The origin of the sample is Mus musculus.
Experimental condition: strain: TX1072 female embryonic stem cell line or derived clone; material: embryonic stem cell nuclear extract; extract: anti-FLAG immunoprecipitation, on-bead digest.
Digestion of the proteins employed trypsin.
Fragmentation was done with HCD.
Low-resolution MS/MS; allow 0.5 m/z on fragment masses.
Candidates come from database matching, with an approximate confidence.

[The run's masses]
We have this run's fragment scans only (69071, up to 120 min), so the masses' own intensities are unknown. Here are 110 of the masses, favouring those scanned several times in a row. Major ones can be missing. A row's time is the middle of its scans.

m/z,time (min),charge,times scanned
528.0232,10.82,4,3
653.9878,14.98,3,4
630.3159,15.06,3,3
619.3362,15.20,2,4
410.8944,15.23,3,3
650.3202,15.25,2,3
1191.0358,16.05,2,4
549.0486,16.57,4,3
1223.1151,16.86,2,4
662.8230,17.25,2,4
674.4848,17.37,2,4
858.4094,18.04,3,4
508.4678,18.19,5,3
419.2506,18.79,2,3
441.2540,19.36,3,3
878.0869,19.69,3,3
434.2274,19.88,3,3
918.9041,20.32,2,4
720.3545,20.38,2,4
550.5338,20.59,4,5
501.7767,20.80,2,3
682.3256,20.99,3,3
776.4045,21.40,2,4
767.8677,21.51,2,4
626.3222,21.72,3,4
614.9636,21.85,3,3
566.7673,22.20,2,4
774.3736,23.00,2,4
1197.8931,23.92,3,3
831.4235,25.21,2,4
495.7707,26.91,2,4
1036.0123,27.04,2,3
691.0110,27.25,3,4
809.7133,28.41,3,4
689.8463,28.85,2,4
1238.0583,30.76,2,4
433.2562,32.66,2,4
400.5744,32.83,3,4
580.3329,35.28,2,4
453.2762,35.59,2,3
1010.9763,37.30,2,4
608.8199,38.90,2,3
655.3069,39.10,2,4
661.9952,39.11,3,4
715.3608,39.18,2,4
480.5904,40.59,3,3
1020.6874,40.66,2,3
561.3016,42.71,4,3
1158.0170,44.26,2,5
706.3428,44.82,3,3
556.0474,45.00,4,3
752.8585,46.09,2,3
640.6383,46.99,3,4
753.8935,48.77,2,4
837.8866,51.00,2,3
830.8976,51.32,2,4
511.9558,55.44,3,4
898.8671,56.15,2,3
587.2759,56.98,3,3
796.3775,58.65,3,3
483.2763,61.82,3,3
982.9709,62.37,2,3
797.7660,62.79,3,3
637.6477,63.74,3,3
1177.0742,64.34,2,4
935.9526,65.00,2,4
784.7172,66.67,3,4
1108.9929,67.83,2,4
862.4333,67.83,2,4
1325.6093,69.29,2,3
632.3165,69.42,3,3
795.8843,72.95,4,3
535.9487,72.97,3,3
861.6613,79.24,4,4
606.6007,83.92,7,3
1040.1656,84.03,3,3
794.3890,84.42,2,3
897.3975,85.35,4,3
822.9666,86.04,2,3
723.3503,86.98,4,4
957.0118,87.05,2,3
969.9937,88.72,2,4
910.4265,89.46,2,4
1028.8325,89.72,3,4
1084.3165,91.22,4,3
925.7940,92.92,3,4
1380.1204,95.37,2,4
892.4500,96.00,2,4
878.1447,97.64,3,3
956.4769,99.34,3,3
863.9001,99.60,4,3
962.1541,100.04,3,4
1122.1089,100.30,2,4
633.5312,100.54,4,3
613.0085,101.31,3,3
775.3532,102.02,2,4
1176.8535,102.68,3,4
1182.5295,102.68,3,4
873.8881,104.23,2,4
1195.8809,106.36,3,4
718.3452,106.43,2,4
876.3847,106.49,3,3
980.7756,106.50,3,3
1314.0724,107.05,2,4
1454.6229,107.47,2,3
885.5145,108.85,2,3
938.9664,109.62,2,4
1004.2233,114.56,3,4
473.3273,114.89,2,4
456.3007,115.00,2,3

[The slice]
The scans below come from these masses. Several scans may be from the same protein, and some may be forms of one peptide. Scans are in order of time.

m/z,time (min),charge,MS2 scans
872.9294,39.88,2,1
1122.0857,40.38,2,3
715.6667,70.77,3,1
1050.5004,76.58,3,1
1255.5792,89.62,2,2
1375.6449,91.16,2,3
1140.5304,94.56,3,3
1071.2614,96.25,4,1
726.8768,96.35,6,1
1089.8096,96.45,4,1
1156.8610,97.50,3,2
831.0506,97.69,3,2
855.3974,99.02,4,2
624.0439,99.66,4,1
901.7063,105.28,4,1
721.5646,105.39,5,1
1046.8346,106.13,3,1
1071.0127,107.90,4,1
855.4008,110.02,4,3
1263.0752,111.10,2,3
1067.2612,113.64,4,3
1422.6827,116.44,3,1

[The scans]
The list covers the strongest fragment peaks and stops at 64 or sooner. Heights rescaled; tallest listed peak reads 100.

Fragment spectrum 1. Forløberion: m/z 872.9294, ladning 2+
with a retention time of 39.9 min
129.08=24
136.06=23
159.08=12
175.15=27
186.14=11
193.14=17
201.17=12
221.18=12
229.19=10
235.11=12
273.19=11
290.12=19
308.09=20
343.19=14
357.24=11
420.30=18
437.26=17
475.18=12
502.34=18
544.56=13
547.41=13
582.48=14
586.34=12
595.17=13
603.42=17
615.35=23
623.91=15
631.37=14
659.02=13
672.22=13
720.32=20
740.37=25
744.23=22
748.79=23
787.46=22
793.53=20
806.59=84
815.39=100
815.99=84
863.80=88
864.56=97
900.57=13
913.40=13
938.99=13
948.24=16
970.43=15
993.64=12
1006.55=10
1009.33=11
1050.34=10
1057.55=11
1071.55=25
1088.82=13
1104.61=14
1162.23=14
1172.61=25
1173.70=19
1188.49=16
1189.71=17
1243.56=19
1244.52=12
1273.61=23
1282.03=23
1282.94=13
Assigned peaks:
y(4): 502.34
y(5): 631.37
y(6): 787.46
y(10): 1189.71
b(2): 221.18
b(3): 308.09
b(11): 1243.56
b(14)^2+: 806.59
y(9)-NH3: 1071.55
y(10)-NH3: 1172.61
y(11)-NH3: 1273.61
b(4)-H2O: 437.26
b(7)-H2O: 740.37
a(2): 193.14
y(2) or b(3)-H2O: 290.12
parent-H2O^2+: 863.80
immonium Y: 136.06
y(10)-NH3 isotope: 1173.70
b(11) isotope: 1244.52
First choice: GYSFTTTAEREIVRD
P(correct): 99%
Protein: Actin, cytoplasmic 1 (Actb, P60710) (or a close relative)

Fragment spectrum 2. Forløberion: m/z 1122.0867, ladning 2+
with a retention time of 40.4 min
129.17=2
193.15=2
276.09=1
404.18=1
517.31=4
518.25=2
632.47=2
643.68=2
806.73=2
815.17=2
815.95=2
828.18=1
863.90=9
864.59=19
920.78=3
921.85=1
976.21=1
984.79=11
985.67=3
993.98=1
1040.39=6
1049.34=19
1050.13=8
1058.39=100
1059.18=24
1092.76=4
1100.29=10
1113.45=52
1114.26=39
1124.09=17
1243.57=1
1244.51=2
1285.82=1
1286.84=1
Assigned peaks:
y(2): 276.09
y(3): 404.18
y(4): 517.31
b(11): 1243.57
b(15)^2+: 863.90
b(16)^2+: 920.78
b(17)^2+: 984.79
b(18)^2+: 1049.34
parent-H2O^2+: 1113.45
y(4) isotope: 518.25
First choice: GYSFTTTAEREIVRDIKEK
P(correct): 90%
Protein: Actin, cytoplasmic 1 (Actb, P60710) (or a close relative)

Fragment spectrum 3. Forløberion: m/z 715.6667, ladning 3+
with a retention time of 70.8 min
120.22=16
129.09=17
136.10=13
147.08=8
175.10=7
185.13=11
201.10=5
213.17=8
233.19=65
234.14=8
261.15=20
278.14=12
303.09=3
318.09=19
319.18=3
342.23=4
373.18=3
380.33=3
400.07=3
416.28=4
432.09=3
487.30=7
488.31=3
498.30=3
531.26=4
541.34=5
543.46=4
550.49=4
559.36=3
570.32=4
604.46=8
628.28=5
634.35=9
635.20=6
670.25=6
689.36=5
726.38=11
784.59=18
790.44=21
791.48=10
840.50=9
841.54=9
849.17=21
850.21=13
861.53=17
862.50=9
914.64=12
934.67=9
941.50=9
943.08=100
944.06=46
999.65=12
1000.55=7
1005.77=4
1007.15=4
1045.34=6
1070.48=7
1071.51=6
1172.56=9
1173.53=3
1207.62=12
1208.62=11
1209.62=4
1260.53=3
Assigned peaks:
y(1): 147.08
y(2): 278.14
y(7): 840.50
y(8): 941.50
y(9): 1070.48
y(10): 1207.62
y(10)^2+: 604.46
y(12)^2+: 689.36
y(14)^2+: 784.59
y(15)^2+: 849.17
y(16)^2+: 914.64
y(17)^2+: 943.08
y(18)^2+: 999.65
b(2): 261.15
b(3): 318.09
b(17)^2+: 934.67
y(1)-H2O: 129.09
y(3)-H2O: 373.18
a(2): 233.19
immonium F: 120.22
y(9) isotope: 1071.51
y(10) isotope: 1208.62
First choice: FLGMESCGIHETTFNSIMK
P(correct): 99%
Protein: Actin, cytoplasmic 1 (Actb, P60710) (or a close relative)

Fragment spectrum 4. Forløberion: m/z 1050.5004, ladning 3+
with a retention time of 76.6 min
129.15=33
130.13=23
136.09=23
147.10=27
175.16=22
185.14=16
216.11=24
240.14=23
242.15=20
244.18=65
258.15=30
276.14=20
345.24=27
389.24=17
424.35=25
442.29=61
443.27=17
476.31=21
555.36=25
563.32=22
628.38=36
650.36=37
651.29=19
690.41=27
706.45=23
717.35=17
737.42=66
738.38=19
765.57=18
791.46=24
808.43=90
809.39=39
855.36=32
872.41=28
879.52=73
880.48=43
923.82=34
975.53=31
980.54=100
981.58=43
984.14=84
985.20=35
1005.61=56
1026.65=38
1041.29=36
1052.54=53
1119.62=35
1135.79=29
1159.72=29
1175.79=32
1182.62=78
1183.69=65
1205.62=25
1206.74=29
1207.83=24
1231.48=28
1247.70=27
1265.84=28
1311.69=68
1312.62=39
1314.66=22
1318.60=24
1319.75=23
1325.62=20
Assigned peaks: no assignments
First choice: not identified

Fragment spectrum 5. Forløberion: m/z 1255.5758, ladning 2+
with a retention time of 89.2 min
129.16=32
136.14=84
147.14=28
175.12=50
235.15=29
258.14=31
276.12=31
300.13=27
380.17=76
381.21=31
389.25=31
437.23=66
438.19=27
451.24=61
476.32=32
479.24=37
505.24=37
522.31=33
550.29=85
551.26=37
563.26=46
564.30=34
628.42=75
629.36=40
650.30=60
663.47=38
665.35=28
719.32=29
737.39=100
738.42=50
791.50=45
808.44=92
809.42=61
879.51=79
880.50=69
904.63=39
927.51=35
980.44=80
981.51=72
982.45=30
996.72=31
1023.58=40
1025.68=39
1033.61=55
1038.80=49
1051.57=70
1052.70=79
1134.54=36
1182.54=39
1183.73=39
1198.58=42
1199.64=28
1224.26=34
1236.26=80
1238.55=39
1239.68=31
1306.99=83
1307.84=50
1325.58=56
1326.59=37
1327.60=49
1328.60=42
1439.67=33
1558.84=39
Assigned peaks:
y(1): 147.14
y(2): 276.12
y(3): 389.25
y(4): 476.32
y(5): 563.26
y(6): 650.30
y(7): 737.39
y(8): 808.44
y(9): 879.51
y(11): 1051.57
y(12): 1198.58
y(13): 1327.60
b(3): 380.17
b(4): 479.24
b(5): 550.29
b(6): 663.47
b(10): 1182.54
y(1)-H2O: 129.16
a(5): 522.31
y(7)-H2O or y(14)-H2O^2+: 719.32
y(10) or y(18)^2+: 980.44
immonium Y: 136.14
b(5) isotope: 551.26
y(7) isotope: 738.42
y(8) isotope: 809.42
y(12) isotope: 1199.64
y(13) isotope: 1328.60
First choice: LCYVALDFEQEM[+15.9949]ATAASSSSLEK via the M+1 peak
P(correct): 80%
Competing matches: LCYVALDFEQ[+0.9840]EM[+15.9949]ATAASSSSLEK (5%)
Protein: Actin, cytoplasmic 1 (Actb, P60710) (or a close relative)

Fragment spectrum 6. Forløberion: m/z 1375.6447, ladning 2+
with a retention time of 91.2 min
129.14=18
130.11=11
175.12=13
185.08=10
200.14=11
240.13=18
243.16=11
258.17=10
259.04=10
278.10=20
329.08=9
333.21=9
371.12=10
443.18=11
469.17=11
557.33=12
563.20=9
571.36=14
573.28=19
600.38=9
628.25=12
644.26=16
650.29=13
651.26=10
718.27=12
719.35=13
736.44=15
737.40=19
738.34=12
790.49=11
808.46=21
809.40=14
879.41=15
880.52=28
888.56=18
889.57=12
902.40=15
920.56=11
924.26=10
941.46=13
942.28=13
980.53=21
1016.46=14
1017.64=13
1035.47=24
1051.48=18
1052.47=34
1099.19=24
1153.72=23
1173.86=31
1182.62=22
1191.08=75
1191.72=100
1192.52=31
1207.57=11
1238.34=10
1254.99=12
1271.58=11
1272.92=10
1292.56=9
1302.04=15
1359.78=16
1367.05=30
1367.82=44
Assigned peaks:
y(5): 563.20
y(6): 650.29
y(7): 737.40
y(8): 808.46
y(9): 879.41
y(10): 980.53
y(11): 1051.48
b(2): 258.17
b(3): 371.12
b(6): 736.44
b(8): 920.56
b(9): 1035.47
y(1)-H2O: 129.14
b(2)-H2O: 240.13
b(6)-NH3 or y(7)-H2O: 719.35
b(7)-NH3 or y(8)-H2O: 790.49
y(12) or b(10): 1182.62
b(23)^2+ or y(23)-H2O^2+: 1238.34
parent-H2O^2+: 1367.05
y(7) isotope: 738.34
y(8) isotope: 809.40
First choice: EKLCYVALDFEQEMATAASSSSLEK
P(correct): 98%
Protein: Actin, cytoplasmic 1 (Actb, P60710) (or a close relative)

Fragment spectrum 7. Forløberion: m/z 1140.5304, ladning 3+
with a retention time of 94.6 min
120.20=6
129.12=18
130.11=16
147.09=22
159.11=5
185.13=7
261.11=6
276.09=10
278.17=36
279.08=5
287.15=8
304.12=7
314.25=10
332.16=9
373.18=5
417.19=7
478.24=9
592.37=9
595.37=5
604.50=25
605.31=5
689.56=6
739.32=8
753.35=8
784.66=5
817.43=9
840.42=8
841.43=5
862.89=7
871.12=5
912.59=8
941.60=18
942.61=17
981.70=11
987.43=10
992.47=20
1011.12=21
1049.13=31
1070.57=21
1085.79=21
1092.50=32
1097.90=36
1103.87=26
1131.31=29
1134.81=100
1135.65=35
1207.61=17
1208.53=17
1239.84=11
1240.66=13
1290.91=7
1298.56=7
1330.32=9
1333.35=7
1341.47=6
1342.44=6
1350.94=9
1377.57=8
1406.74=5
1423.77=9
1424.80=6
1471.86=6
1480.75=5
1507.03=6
Assigned peaks: no assignments
First choice: no confident match

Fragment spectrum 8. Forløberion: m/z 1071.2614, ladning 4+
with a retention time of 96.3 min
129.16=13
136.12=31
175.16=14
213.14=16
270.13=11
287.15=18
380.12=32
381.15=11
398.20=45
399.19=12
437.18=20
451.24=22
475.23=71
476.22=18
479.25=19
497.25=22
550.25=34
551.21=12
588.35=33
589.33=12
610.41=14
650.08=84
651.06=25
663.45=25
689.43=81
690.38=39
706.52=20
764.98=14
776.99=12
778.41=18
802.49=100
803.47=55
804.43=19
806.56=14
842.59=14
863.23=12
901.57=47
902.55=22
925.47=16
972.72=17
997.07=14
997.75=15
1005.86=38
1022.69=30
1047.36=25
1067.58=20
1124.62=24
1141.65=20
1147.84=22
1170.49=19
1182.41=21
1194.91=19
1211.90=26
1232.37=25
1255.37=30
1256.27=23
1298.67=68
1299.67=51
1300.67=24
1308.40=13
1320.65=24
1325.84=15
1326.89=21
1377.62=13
Assigned peaks:
y(1): 175.16
y(4): 475.23
y(5): 588.35
y(6): 689.43
y(7): 802.49
y(8): 901.57
y(12): 1298.67
y(12)^2+: 650.08
y(13)^2+: 706.52
y(20)^2+: 1124.62
y(22)^2+: 1211.90
y(23)^2+: 1255.37
b(3): 380.12
b(4): 479.25
b(5): 550.25
b(6): 663.45
b(7): 778.41
b(8): 925.47
y(2)-NH3: 287.15
a(4) or y(8)^2+: 451.24
immonium Y: 136.12
b(3) isotope: 381.15
y(4) isotope: 476.22
b(5) isotope: 551.21
y(5) isotope: 589.33
y(6) isotope: 690.38
y(7) isotope: 803.47
y(8) isotope: 902.55
y(12) isotope: 1299.67
First choice: LCYVALDFEQEM[+15.9949]ATAASSSSLEKSYELPDGQVITIGNER via the M+1 peak
P(correct): 90%
Protein: Actin, cytoplasmic 1 (Actb, P60710) (or a close relative)

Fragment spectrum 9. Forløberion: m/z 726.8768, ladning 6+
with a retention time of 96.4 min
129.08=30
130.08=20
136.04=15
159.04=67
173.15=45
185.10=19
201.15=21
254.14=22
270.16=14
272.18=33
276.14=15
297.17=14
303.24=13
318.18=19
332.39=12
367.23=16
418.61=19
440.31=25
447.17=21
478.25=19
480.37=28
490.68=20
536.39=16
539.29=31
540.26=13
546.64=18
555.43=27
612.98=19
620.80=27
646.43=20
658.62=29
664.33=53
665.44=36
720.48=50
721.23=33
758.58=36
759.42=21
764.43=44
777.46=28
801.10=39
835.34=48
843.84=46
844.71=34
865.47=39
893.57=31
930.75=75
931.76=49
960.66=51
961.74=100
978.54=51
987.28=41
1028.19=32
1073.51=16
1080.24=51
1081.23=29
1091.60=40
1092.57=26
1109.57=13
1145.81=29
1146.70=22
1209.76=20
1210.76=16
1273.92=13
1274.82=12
Assigned peaks:
y(2): 303.24
y(3): 440.31
y(4): 539.29
y(4)^2+: 270.16
y(8): 893.57
y(10): 1109.57
y(10)^2+: 555.43
y(11)^2+: 612.98
y(16)^2+: 930.75
y(17)^2+: 987.28
y(18)^2+: 1080.24
y(19)^2+: 1145.81
y(19)^3+: 764.43
y(20)^2+: 1209.76
y(21)^2+: 1273.92
y(26)^3+: 1028.19
b(4): 478.25
b(5): 664.33
b(6): 777.46
b(9): 978.54
b(10): 1091.60
y(1)-H2O: 129.08
b(5)-H2O: 646.43
b(10)-H2O: 1073.51
immonium Y: 136.04
immonium W: 159.04
y(4) isotope: 540.26
First choice: KYSVWIGGSILASLSTFQQMWISKQEYDESGPSIVHRK
P(correct): 99%
Protein: Actin, cytoplasmic 1 (Actb, P60710) (or a close relative)

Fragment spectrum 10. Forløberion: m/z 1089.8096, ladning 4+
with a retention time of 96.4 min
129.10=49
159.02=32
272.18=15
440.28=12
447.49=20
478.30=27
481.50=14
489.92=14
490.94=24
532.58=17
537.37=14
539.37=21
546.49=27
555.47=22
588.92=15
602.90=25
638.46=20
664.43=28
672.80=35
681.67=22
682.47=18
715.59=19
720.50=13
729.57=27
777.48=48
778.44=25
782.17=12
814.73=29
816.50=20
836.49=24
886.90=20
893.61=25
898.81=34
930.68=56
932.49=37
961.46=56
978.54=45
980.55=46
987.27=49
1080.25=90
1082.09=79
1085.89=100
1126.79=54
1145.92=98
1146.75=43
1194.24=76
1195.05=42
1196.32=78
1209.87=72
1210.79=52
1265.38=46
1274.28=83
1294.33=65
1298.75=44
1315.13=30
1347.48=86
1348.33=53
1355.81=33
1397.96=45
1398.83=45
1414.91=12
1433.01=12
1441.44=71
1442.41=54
Same neutral mass as scan 9, at another charge and at about the same time. Shared peaks include that scan's y(4), y(8), y(10)^2+, y(16)^2+, y(17)^2+, y(18)^2+, y(19)^2+ and y(20)^2+.
Assigned peaks:
y(3): 440.28
y(4): 539.37
y(7): 836.49
y(8): 893.61
y(8)^2+: 447.49
y(9): 980.55
y(9)^2+: 490.94
y(10)^2+: 555.47
y(15)^2+: 886.90
y(16)^2+: 930.68
y(17)^2+: 987.27
y(18)^2+: 1080.25
y(19)^2+: 1145.92
y(20)^2+: 1209.87
y(22)^2+: 1347.48
y(22)^3+: 898.81
y(23)^2+: 1397.96
y(23)^3+: 932.49
y(24)^2+: 1441.44
y(32)^3+: 1194.24
y(36)^3+: 1355.81
b(4): 478.30
b(5): 664.43
b(6): 777.48
b(9): 978.54
b(9)^2+: 489.92
b(10)^2+: 546.49
b(11)^2+: 602.90
b(12)^2+: 638.46
b(15)^2+: 782.17
y(1)-H2O: 129.10
b(7)-H2O: 816.50
y(24)^3+ or b(9)-NH3: 961.46
immonium W: 159.02
b(6) isotope: 778.44
First choice: KYSVWIGGSILASLSTFQQMWISKQEYDESGPSIVHRK
P(correct): 99%
Protein: Actin, cytoplasmic 1 (Actb, P60710) (or a close relative)

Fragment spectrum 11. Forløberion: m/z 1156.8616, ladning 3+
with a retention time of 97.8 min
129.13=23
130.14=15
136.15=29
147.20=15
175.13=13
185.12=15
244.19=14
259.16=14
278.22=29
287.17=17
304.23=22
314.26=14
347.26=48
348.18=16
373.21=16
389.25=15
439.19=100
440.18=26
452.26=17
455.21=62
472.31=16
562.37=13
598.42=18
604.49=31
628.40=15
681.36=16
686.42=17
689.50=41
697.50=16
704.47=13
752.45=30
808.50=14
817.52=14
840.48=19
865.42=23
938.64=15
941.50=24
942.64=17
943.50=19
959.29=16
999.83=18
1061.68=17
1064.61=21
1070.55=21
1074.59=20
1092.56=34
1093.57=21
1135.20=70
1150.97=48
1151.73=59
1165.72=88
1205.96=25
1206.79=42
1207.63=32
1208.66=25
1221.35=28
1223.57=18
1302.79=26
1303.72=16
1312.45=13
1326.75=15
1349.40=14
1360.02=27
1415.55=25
Assigned peaks:
y(1): 147.20
y(2): 278.22
y(7): 840.48
y(8): 941.50
y(9): 1070.55
y(10)^2+: 604.49
y(12)^2+: 689.50
y(14)^2+: 808.50
y(16)^2+: 938.64
y(23)^2+: 1326.75
b(2): 304.23
b(6): 704.47
b(7): 817.52
b(9): 1092.56
y(1)-H2O: 129.13
y(3)-H2O: 373.21
b(2)-NH3: 287.17
b(3)-H2O: 389.25
b(6)-H2O: 686.42
b(9)-H2O: 1074.59
a(9) or b(28)^3+: 1064.61
parent-H2O^3+: 1150.97
y(8) isotope: 942.64
b(9) isotope: 1093.57
First choice: FRCPEALFQPSFLGMESC[+47.9847]GIHETTFNSIMK
P(correct): 20%
Competing matches: FRC[+47.9847]PEALFQPSFLGMESCGIHETTFNSIMK (15%)
Protein: Actin, cytoplasmic 1 (Actb, P60710) (or a close relative), if the peptide is right

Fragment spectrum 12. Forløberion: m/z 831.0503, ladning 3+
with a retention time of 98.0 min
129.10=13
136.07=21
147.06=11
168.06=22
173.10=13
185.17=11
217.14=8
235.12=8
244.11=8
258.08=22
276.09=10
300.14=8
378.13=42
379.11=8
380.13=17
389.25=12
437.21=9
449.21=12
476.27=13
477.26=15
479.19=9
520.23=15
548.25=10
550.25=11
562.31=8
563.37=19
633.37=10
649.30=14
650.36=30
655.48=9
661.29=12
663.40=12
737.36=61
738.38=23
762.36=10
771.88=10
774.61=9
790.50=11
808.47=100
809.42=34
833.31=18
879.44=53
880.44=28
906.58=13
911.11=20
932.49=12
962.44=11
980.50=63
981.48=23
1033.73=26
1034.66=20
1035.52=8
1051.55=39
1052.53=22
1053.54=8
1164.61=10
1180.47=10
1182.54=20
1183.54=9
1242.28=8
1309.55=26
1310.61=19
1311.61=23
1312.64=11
Compared with scan 6, the neutral mass is about 259.15 Da lighter. Shared peaks include scan 6's y(5), y(6), y(7), y(8), y(9), y(10) and y(11).
Assigned peaks:
y(1): 147.06
y(2): 276.09
y(3): 389.25
y(4): 476.27
y(5): 563.37
y(6): 650.36
y(7): 737.36
y(8): 808.47
y(9): 879.44
y(10): 980.50
y(11): 1051.55
y(13): 1309.55
y(13)^2+: 655.48
b(2): 217.14
b(3): 380.13
b(4): 479.19
b(5): 550.25
b(6): 663.40
b(10): 1182.54
y(1)-H2O: 129.10
y(10)-H2O or y(18)-H2O^2+: 962.44
immonium Y: 136.07
y(7) isotope: 738.38
y(8) isotope: 809.42
y(9) isotope: 880.44
y(10) isotope: 981.48
y(11) isotope: 1052.53
b(10) isotope: 1183.54
y(13) isotope: 1310.61
First choice: LCYVALDFEQE[-18.0106]M[+15.9949]ATAASSSSLEK
P(correct): 60%
Competing matches: LCYVALD[-18.0106]FEQEM[+15.9949]ATAASSSSLEK (10%); LCYVALDFE[-18.0106]QEM[+15.9949]ATAASSSSLEK (10%)
Protein: Actin, cytoplasmic 1 (Actb, P60710) (or a close relative)

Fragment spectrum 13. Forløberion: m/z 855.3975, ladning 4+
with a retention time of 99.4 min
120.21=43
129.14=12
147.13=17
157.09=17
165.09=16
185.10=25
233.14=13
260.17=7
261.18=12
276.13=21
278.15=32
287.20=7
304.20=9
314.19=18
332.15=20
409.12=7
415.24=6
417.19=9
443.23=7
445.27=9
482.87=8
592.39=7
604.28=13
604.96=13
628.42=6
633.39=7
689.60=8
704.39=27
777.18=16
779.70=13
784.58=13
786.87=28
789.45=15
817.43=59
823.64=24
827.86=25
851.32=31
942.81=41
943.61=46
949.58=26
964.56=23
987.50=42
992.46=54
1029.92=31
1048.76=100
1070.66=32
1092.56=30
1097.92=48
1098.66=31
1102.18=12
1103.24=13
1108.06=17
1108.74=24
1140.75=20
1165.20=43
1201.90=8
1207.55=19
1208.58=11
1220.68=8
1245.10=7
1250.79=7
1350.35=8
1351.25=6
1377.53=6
Assigned peaks:
y(1): 147.13
y(2): 278.15
y(5): 592.39
y(9): 1070.66
y(10): 1207.55
y(10)^2+: 604.28
y(12)^2+: 689.60
y(14)^2+: 784.58
b(2): 304.20
b(5): 633.39
b(6): 704.39
b(7): 817.43
b(7)^2+: 409.12
b(8): 964.56
b(8)^2+: 482.87
b(9): 1092.56
y(1)-H2O: 129.14
y(2)-H2O: 260.17
y(2)-NH3: 261.18
b(2)-NH3: 287.20
a(2): 276.13
a(7): 789.45
parent-H2O^4+: 851.32
immonium F: 120.21
y(10) isotope: 1208.58
First choice: FRCPEALFQPS[-18.0106]FLGM[+15.9949]ESCGIHETTFNSIMK
P(correct): 15%
Competing matches: FRCPEALFQPSFLGM[+15.9949]E[-18.0106]SCGIHETTFNSIMK (15%)
Protein: Actin, cytoplasmic 1 (Actb, P60710) (or a close relative), if the peptide is right

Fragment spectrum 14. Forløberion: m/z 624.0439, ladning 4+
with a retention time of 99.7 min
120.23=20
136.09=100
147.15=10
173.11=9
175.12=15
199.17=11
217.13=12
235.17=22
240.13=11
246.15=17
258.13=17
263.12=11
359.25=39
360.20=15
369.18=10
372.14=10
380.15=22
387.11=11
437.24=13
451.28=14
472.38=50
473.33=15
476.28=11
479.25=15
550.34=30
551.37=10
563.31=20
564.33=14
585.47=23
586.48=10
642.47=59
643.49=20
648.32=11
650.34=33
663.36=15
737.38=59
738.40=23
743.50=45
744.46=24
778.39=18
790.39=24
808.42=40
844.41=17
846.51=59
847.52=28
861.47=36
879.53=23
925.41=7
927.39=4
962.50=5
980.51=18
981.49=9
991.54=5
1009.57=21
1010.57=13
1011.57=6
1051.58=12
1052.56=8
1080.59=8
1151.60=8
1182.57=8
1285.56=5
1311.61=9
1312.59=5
Compared with scan 6, the neutral mass is about 257.13 Da lighter. The peaks in common include scan 6's y(5), y(6), y(7), y(8), y(9), y(10) and y(11). Shifted by that mass: scan 6's b(6) to 479.25 (b(4) here), b(8) to 663.36 (b(6) here), b(9) to 778.39 (b(7) here).
Assigned peaks:
y(1): 147.15
y(4): 476.28
y(5): 563.31
y(6): 650.34
y(7): 737.38
y(7)^2+: 369.18
y(8): 808.42
y(9): 879.53
y(10): 980.51
y(11): 1051.58
b(2): 217.13
b(3): 380.15
b(4): 479.25
b(5): 550.34
b(6): 663.36
b(7): 778.39
b(8): 925.41
b(19)^2+: 1009.57
y(2)-H2O: 258.13
y(8)-H2O: 790.39
y(9)-H2O: 861.47
y(10)-H2O: 962.50
b(2)-H2O: 199.17
a(4): 451.28
b(10) or y(12): 1182.57
y(13) or b(11): 1311.61
immonium F: 120.23
immonium Y: 136.09
b(5) isotope: 551.37
y(7) isotope: 738.40
y(10) isotope: 981.49
y(11) isotope: 1052.56
First choice: LCYVALDFEQEMATAASSSSLEK
P(correct): 99%
Protein: Actin, cytoplasmic 1 (Actb, P60710) (or a close relative)

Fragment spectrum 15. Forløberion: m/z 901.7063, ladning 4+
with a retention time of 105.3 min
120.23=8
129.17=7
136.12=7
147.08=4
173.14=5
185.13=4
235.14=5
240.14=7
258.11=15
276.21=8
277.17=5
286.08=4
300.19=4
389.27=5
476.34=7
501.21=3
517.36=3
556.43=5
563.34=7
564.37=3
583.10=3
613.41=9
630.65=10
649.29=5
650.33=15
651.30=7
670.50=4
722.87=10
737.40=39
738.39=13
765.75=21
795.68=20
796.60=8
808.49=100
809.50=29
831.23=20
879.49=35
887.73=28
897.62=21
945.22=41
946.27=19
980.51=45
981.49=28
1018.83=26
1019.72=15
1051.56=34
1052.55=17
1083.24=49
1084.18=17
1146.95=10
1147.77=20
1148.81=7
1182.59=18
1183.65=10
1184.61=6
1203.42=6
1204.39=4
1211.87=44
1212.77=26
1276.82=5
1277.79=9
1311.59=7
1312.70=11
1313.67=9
Against scan 6, this peptide measures about 853.52 Da heavier. The peaks in common include that scan's y(5), y(6), y(7), y(8), y(9), y(10) and y(11).
Assigned peaks:
y(1): 147.08
y(2): 276.21
y(3): 389.27
y(4): 476.34
y(5): 563.34
y(6): 650.33
y(7): 737.40
y(8): 808.49
y(9): 879.49
y(10): 980.51
y(11): 1051.56
y(12): 1182.59
y(13): 1311.59
b(5): 613.41
b(9)^2+: 556.43
b(13)^2+: 795.68
b(14)^2+: 831.23
b(15)^2+: 887.73
b(16)^2+: 945.22
b(16)^3+: 630.65
b(17)^2+: 1018.83
b(18)^2+: 1083.24
b(19)^2+: 1146.95
b(20)^2+: 1211.87
b(22)^2+: 1312.70
y(1)-H2O: 129.17
y(2)-H2O: 258.11
parent-H2O^4+: 897.62
immonium F: 120.23
immonium Y: 136.12
y(5) isotope: 564.37
y(6) isotope: 651.30
y(7) isotope: 738.39
y(8) isotope: 809.50
y(10) isotope: 981.49
y(11) isotope: 1052.55
y(12) isotope: 1183.65
First choice: EIVRDIKEKLCYVALDFEQEMATAASSSSLEK
P(correct): 99%
Protein: Actin, cytoplasmic 1 (Actb, P60710) (or a close relative)

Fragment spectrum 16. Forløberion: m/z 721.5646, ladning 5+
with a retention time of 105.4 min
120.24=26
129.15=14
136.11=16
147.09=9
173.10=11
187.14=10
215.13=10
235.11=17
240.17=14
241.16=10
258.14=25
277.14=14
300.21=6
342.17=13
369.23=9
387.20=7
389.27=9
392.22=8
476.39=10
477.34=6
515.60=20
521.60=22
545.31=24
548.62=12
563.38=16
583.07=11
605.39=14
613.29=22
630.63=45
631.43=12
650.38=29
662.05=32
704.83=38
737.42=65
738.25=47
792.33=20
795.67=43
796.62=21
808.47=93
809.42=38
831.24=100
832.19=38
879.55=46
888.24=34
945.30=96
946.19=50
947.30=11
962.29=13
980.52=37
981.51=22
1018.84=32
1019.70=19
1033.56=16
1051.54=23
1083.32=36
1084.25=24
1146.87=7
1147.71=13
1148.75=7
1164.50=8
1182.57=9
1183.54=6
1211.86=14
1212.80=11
Same neutral mass as scan 15, in a different charge state and at about the same time. The peaks in common include that scan's y(5), y(6), y(7), y(8), y(9), y(10), y(11) and y(12).
Assigned peaks:
y(1): 147.09
y(3): 389.27
y(4): 476.39
y(5): 563.38
y(6): 650.38
y(7): 737.42
y(7)^2+: 369.23
y(8): 808.47
y(9): 879.55
y(10): 980.52
y(11): 1051.54
y(12): 1182.57
b(3): 342.17
b(5): 613.29
b(13)^2+: 795.67
b(14)^2+: 831.24
b(16)^2+: 945.30
b(16)^3+: 630.63
b(17)^2+: 1018.84
b(18)^2+: 1083.32
b(20)^2+: 1211.86
y(1)-H2O: 129.15
y(2)-H2O: 258.14
y(5)-H2O: 545.31
y(11)-H2O: 1033.56
y(12)-H2O: 1164.50
a(2): 215.13
immonium F: 120.24
immonium Y: 136.11
y(8) isotope: 809.42
y(10) isotope: 981.51
y(12) isotope: 1183.54
First choice: EIVRDIKEKLCYVALDFEQEMATAASSSSLEK
P(correct): 99%
Protein: Actin, cytoplasmic 1 (Actb, P60710) (or a close relative)

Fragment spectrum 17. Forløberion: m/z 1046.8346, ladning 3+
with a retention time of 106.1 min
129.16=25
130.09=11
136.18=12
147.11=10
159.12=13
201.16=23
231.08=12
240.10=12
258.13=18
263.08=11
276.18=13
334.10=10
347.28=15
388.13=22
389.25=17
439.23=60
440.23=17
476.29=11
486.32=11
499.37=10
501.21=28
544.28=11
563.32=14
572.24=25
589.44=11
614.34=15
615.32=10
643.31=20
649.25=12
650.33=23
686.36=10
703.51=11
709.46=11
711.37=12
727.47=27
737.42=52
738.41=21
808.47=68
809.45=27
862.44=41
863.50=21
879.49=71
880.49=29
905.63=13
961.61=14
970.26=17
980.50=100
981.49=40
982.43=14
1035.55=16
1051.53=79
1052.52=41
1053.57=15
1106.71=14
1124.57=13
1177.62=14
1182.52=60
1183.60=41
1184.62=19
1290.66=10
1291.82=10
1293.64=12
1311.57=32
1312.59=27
Against scan 6, this peptide measures about 388.21 Da heavier. The peaks in common include that scan's y(5), y(6), y(7), y(8), y(9), y(10) and y(11). Moved by the same mass: scan 6's b(6) to 1124.57 (b(9) here).
Assigned peaks:
y(1): 147.11
y(2): 276.18
y(3): 389.25
y(4): 476.29
y(5): 563.32
y(6): 650.33
y(7): 737.42
y(8): 808.47
y(9): 879.49
y(10): 980.50
y(11): 1051.53
y(12): 1182.52
y(13): 1311.57
b(4): 486.32
b(5): 614.34
b(6): 727.47
b(7): 862.44
b(9): 1124.57
y(1)-H2O: 129.16
y(2)-H2O: 258.13
y(13)-H2O: 1293.64
y(14)-H2O^2+: 711.37
b(6)-H2O: 709.46
b(10)-H2O: 1177.62
b(11)-H2O: 1290.66
b(15)-H2O^2+: 905.63
b(17)-H2O^2+: 1035.55
a(2): 201.16
immonium Y: 136.18
y(7) isotope: 738.41
y(8) isotope: 809.45
b(7) isotope: 863.50
y(9) isotope: 880.49
y(10) isotope: 981.49
y(11) isotope: 1052.52
y(12) isotope: 1183.60
b(11)-H2O isotope: 1291.82
y(13) isotope: 1312.59
First choice: DIKEKLC[+31.9898]YVALDFEQEMATAASSSSLEK
P(correct): 85%
Protein: Actin, cytoplasmic 1 (Actb, P60710) (or a close relative)

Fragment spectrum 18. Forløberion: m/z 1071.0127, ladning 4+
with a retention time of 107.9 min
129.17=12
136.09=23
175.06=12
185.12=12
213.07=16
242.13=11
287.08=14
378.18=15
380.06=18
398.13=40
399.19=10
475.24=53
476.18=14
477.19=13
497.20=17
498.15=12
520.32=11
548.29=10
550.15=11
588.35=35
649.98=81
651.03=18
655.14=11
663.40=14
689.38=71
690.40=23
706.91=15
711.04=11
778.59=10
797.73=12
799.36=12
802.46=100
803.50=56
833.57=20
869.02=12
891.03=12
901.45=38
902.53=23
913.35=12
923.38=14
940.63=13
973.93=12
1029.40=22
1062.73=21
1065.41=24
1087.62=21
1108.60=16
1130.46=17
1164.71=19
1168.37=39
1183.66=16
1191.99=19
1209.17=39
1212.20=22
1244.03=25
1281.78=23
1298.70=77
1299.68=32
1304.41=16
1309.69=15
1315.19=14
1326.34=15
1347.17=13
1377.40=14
Assigned peaks: no assignments
First choice: not identified

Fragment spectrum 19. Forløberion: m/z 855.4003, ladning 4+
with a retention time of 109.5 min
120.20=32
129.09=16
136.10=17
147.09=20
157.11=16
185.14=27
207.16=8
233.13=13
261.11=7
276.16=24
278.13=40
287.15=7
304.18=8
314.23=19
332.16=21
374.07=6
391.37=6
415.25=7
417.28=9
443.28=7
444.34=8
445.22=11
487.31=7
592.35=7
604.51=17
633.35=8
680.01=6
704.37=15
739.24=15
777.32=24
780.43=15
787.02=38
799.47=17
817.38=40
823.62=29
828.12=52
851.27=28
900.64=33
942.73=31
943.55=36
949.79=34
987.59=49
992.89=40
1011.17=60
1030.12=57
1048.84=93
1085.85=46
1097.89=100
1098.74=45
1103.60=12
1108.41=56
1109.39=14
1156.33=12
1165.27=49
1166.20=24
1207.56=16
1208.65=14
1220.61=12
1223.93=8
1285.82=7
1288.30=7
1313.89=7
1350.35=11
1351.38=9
Assigned peaks:
y(1): 147.09
y(2): 278.13
y(3): 391.37
y(5): 592.35
y(6): 739.24
y(10): 1207.56
y(10)^2+: 604.51
b(2): 304.18
b(5): 633.35
b(6): 704.37
b(7): 817.38
y(1)-H2O: 129.09
y(2)-NH3: 261.11
y(3)-NH3: 374.07
b(2)-NH3: 287.15
b(4)-NH3: 487.31
b(7)-H2O: 799.47
a(2): 276.16
parent-H2O^4+: 851.27
immonium F: 120.20
y(10) isotope: 1208.65
First choice: FRCPEALFQPS[-18.0106]FLGM[+15.9949]ESCGIHETTFNSIMK
P(correct): 10%
Competing matches: FRCPEALFQPSFLGM[+15.9949]ES[-18.0106]CGIHETTFNSIMK (10%); FRCPEALFQPSFLGM[+15.9949]E[-18.0106]SCGIHETTFNSIMK (10%)
Protein: Actin, cytoplasmic 1 (Actb, P60710) (or a close relative), if the peptide is right

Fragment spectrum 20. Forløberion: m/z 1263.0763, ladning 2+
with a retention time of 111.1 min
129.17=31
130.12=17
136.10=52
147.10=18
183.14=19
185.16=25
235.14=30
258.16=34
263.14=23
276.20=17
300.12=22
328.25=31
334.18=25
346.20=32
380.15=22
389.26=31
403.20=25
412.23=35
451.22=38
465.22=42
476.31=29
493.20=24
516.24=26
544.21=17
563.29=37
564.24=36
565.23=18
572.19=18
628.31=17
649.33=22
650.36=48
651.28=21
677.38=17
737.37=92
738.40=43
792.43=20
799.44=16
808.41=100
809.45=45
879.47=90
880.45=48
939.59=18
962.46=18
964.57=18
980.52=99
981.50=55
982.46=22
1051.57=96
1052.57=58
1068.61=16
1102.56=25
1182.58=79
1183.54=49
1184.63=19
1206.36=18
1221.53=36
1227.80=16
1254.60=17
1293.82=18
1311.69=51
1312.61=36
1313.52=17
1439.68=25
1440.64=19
Against scan 14, the neutral mass is about 31.99 Da heavier. Recurring here: that scan's y(4), y(5), y(6), y(7), y(8), y(9), y(10) and y(11). Moved by the same mass: that scan's b(3) to 412.23.
Assigned peaks:
y(1): 147.10
y(2): 276.20
y(3): 389.26
y(4): 476.31
y(5): 563.29
y(6): 650.36
y(7): 737.37
y(8): 808.41
y(9): 879.47
y(10): 980.52
y(11): 1051.57
y(12): 1182.58
y(13): 1311.69
y(14): 1439.68
b(3): 412.23
y(1)-H2O: 129.17
y(10)-H2O: 962.46
b(4)-H2O: 493.20
b(6)-H2O: 677.38
b(7)-H2O: 792.43
b(8)-H2O: 939.59
b(9)-H2O: 1068.61
immonium Y: 136.10
y(6) isotope: 651.28
y(7) isotope: 738.40
y(8) isotope: 809.45
y(9) isotope: 880.45
y(10) isotope: 981.50
y(11) isotope: 1052.57
y(12) isotope: 1183.54
y(13) isotope: 1312.61
y(14) isotope: 1440.64
First choice: LC[+31.9898]YVALDFEQEMATAASSSSLEK
P(correct): 85%
Protein: Actin, cytoplasmic 1 (Actb, P60710) (or a close relative)

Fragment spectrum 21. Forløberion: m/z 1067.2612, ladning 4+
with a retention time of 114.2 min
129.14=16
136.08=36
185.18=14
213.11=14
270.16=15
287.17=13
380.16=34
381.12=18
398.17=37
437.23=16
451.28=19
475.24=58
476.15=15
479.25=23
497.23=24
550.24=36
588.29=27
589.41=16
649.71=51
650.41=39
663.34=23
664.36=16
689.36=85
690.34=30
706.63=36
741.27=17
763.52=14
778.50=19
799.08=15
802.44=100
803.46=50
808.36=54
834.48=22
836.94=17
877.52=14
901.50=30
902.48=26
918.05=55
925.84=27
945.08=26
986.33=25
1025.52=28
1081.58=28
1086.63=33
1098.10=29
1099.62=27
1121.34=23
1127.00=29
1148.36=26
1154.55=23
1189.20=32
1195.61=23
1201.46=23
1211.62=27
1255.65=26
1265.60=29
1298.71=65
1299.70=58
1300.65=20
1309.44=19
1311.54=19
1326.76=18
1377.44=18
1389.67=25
Assigned peaks:
y(4): 475.24
y(5): 588.29
y(6): 689.36
y(7): 802.44
y(8): 901.50
y(10): 1086.63
y(12): 1298.71
y(13)^2+: 706.63
y(22)^2+: 1211.62
y(22)^3+: 808.36
y(26)^3+: 918.05
b(3): 380.16
b(4): 479.25
b(5): 550.24
b(6): 663.34
b(7): 778.50
b(11): 1311.54
y(2)-NH3: 287.17
a(10): 1154.55
a(4) or y(8)^2+: 451.28
immonium Y: 136.08
y(4) isotope: 476.15
y(6) isotope: 690.34
y(7) isotope: 803.46
y(12) isotope: 1299.70
First choice: LCYVALDFEQEMATAASSSSLEKSYELPDGQVITIGNER via the M+1 peak
P(correct): 65%
Protein: Actin, cytoplasmic 1 (Actb, P60710) (or a close relative), if the peptide is right

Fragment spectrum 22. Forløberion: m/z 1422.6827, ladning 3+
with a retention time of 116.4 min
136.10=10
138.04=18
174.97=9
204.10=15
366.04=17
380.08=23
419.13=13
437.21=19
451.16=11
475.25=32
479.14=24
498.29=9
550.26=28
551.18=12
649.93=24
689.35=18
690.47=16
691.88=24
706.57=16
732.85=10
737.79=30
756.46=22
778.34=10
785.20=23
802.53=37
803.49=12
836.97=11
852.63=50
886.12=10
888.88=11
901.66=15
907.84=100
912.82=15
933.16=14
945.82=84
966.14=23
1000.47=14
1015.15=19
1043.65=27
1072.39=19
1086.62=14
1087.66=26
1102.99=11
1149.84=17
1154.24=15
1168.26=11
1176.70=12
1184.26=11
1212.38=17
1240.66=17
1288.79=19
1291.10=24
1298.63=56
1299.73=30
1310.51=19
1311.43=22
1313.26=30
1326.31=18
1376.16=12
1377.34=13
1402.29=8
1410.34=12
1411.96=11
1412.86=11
Assigned peaks:
y(1): 174.97
y(4): 475.25
y(6): 689.35
y(7): 802.53
y(8): 901.66
y(10): 1086.62
y(12): 1298.63
y(12)^2+: 649.93
y(13)^2+: 706.57
y(15)^2+: 852.63
y(21)^2+: 1168.26
y(24)^2+: 1291.10
y(25)^2+: 1326.31
b(3): 380.08
b(4): 479.14
b(5): 550.26
b(7): 778.34
b(11): 1311.43
b(19)-H2O^2+: 1000.47
a(4) or y(8)^2+: 451.16
y(13) or y(27)^2+: 1411.96
immonium Y: 136.10
b(5) isotope: 551.18
y(7) isotope: 803.49
y(12) isotope: 1299.73
First choice: LCYVALDFEQEMATAASSSSLEKSYELPDGQVITIGNER via the M+1 peak
P(correct): 85%
Protein: Actin, cytoplasmic 1 (Actb, P60710) (or a close relative)

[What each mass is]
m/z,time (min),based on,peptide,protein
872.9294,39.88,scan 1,GYSFTTTAEREIVRD,Actb (or a close relative)
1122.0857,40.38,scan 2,GYSFTTTAEREIVRDIKEK,Actb (or a close relative)
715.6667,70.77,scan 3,FLGMESCGIHETTFNSIMK,Actb (or a close relative)
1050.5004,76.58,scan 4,unknown,-
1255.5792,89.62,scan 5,LCYVALDFEQEM[+15.9949]ATAASSSSLEK via the M+1 peak (uncertain),Actb (or a close relative)
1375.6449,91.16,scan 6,EKLCYVALDFEQEMATAASSSSLEK,Actb (or a close relative)
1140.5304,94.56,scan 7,unknown,-
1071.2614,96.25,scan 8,LCYVALDFEQEM[+15.9949]ATAASSSSLEKSYELPDGQVITIGNER via the M+1 peak,Actb (or a close relative)
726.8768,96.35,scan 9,KYSVWIGGSILASLSTFQQMWISKQEYDESGPSIVHRK,Actb (or a close relative)
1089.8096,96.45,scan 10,KYSVWIGGSILASLSTFQQMWISKQEYDESGPSIVHRK,Actb (or a close relative)
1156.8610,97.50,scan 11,FRCPEALFQPSFLGMESC[+47.9847]GIHETTFNSIMK (only a guess),"Actb (or a close relative), if the peptide is right"
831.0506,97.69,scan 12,LCYVALDFEQE[-18.0106]M[+15.9949]ATAASSSSLEK (site uncertain),Actb (or a close relative)
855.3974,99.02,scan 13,FRCPEALFQPS[-18.0106]FLGM[+15.9949]ESCGIHETTFNSIMK (only a guess),"Actb (or a close relative), if the peptide is right"
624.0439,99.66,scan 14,LCYVALDFEQEMATAASSSSLEK,Actb (or a close relative)
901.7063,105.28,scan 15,EIVRDIKEKLCYVALDFEQEMATAASSSSLEK,Actb (or a close relative)
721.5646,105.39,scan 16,EIVRDIKEKLCYVALDFEQEMATAASSSSLEK,Actb (or a close relative)
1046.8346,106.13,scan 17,DIKEKLC[+31.9898]YVALDFEQEMATAASSSSLEK,Actb (or a close relative)
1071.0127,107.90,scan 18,unknown,-
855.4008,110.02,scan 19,FRCPEALFQPS[-18.0106]FLGM[+15.9949]ESCGIHETTFNSIMK (only a guess),"Actb (or a close relative), if the peptide is right"
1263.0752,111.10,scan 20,LC[+31.9898]YVALDFEQEMATAASSSSLEK,Actb (or a close relative)
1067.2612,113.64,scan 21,LCYVALDFEQEMATAASSSSLEKSYELPDGQVITIGNER via the M+1 peak (uncertain),"Actb (or a close relative), if the peptide is right"
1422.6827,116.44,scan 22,LCYVALDFEQEMATAASSSSLEKSYELPDGQVITIGNER via the M+1 peak,Actb (or a close relative)

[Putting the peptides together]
- Scans 1, 2, 3, 5, 6, 8, 9, 10, 12, 14, 15, 16, 17, 20 and 22: 9 peptides of Actin, cytoplasmic 1 (Actb, P60710). These scans cover residues 197-254, 266-284 and 336-373 of its 375 residues. Each could also come from a close relative. Scans 11, 13, 19 and 21 may belong here too.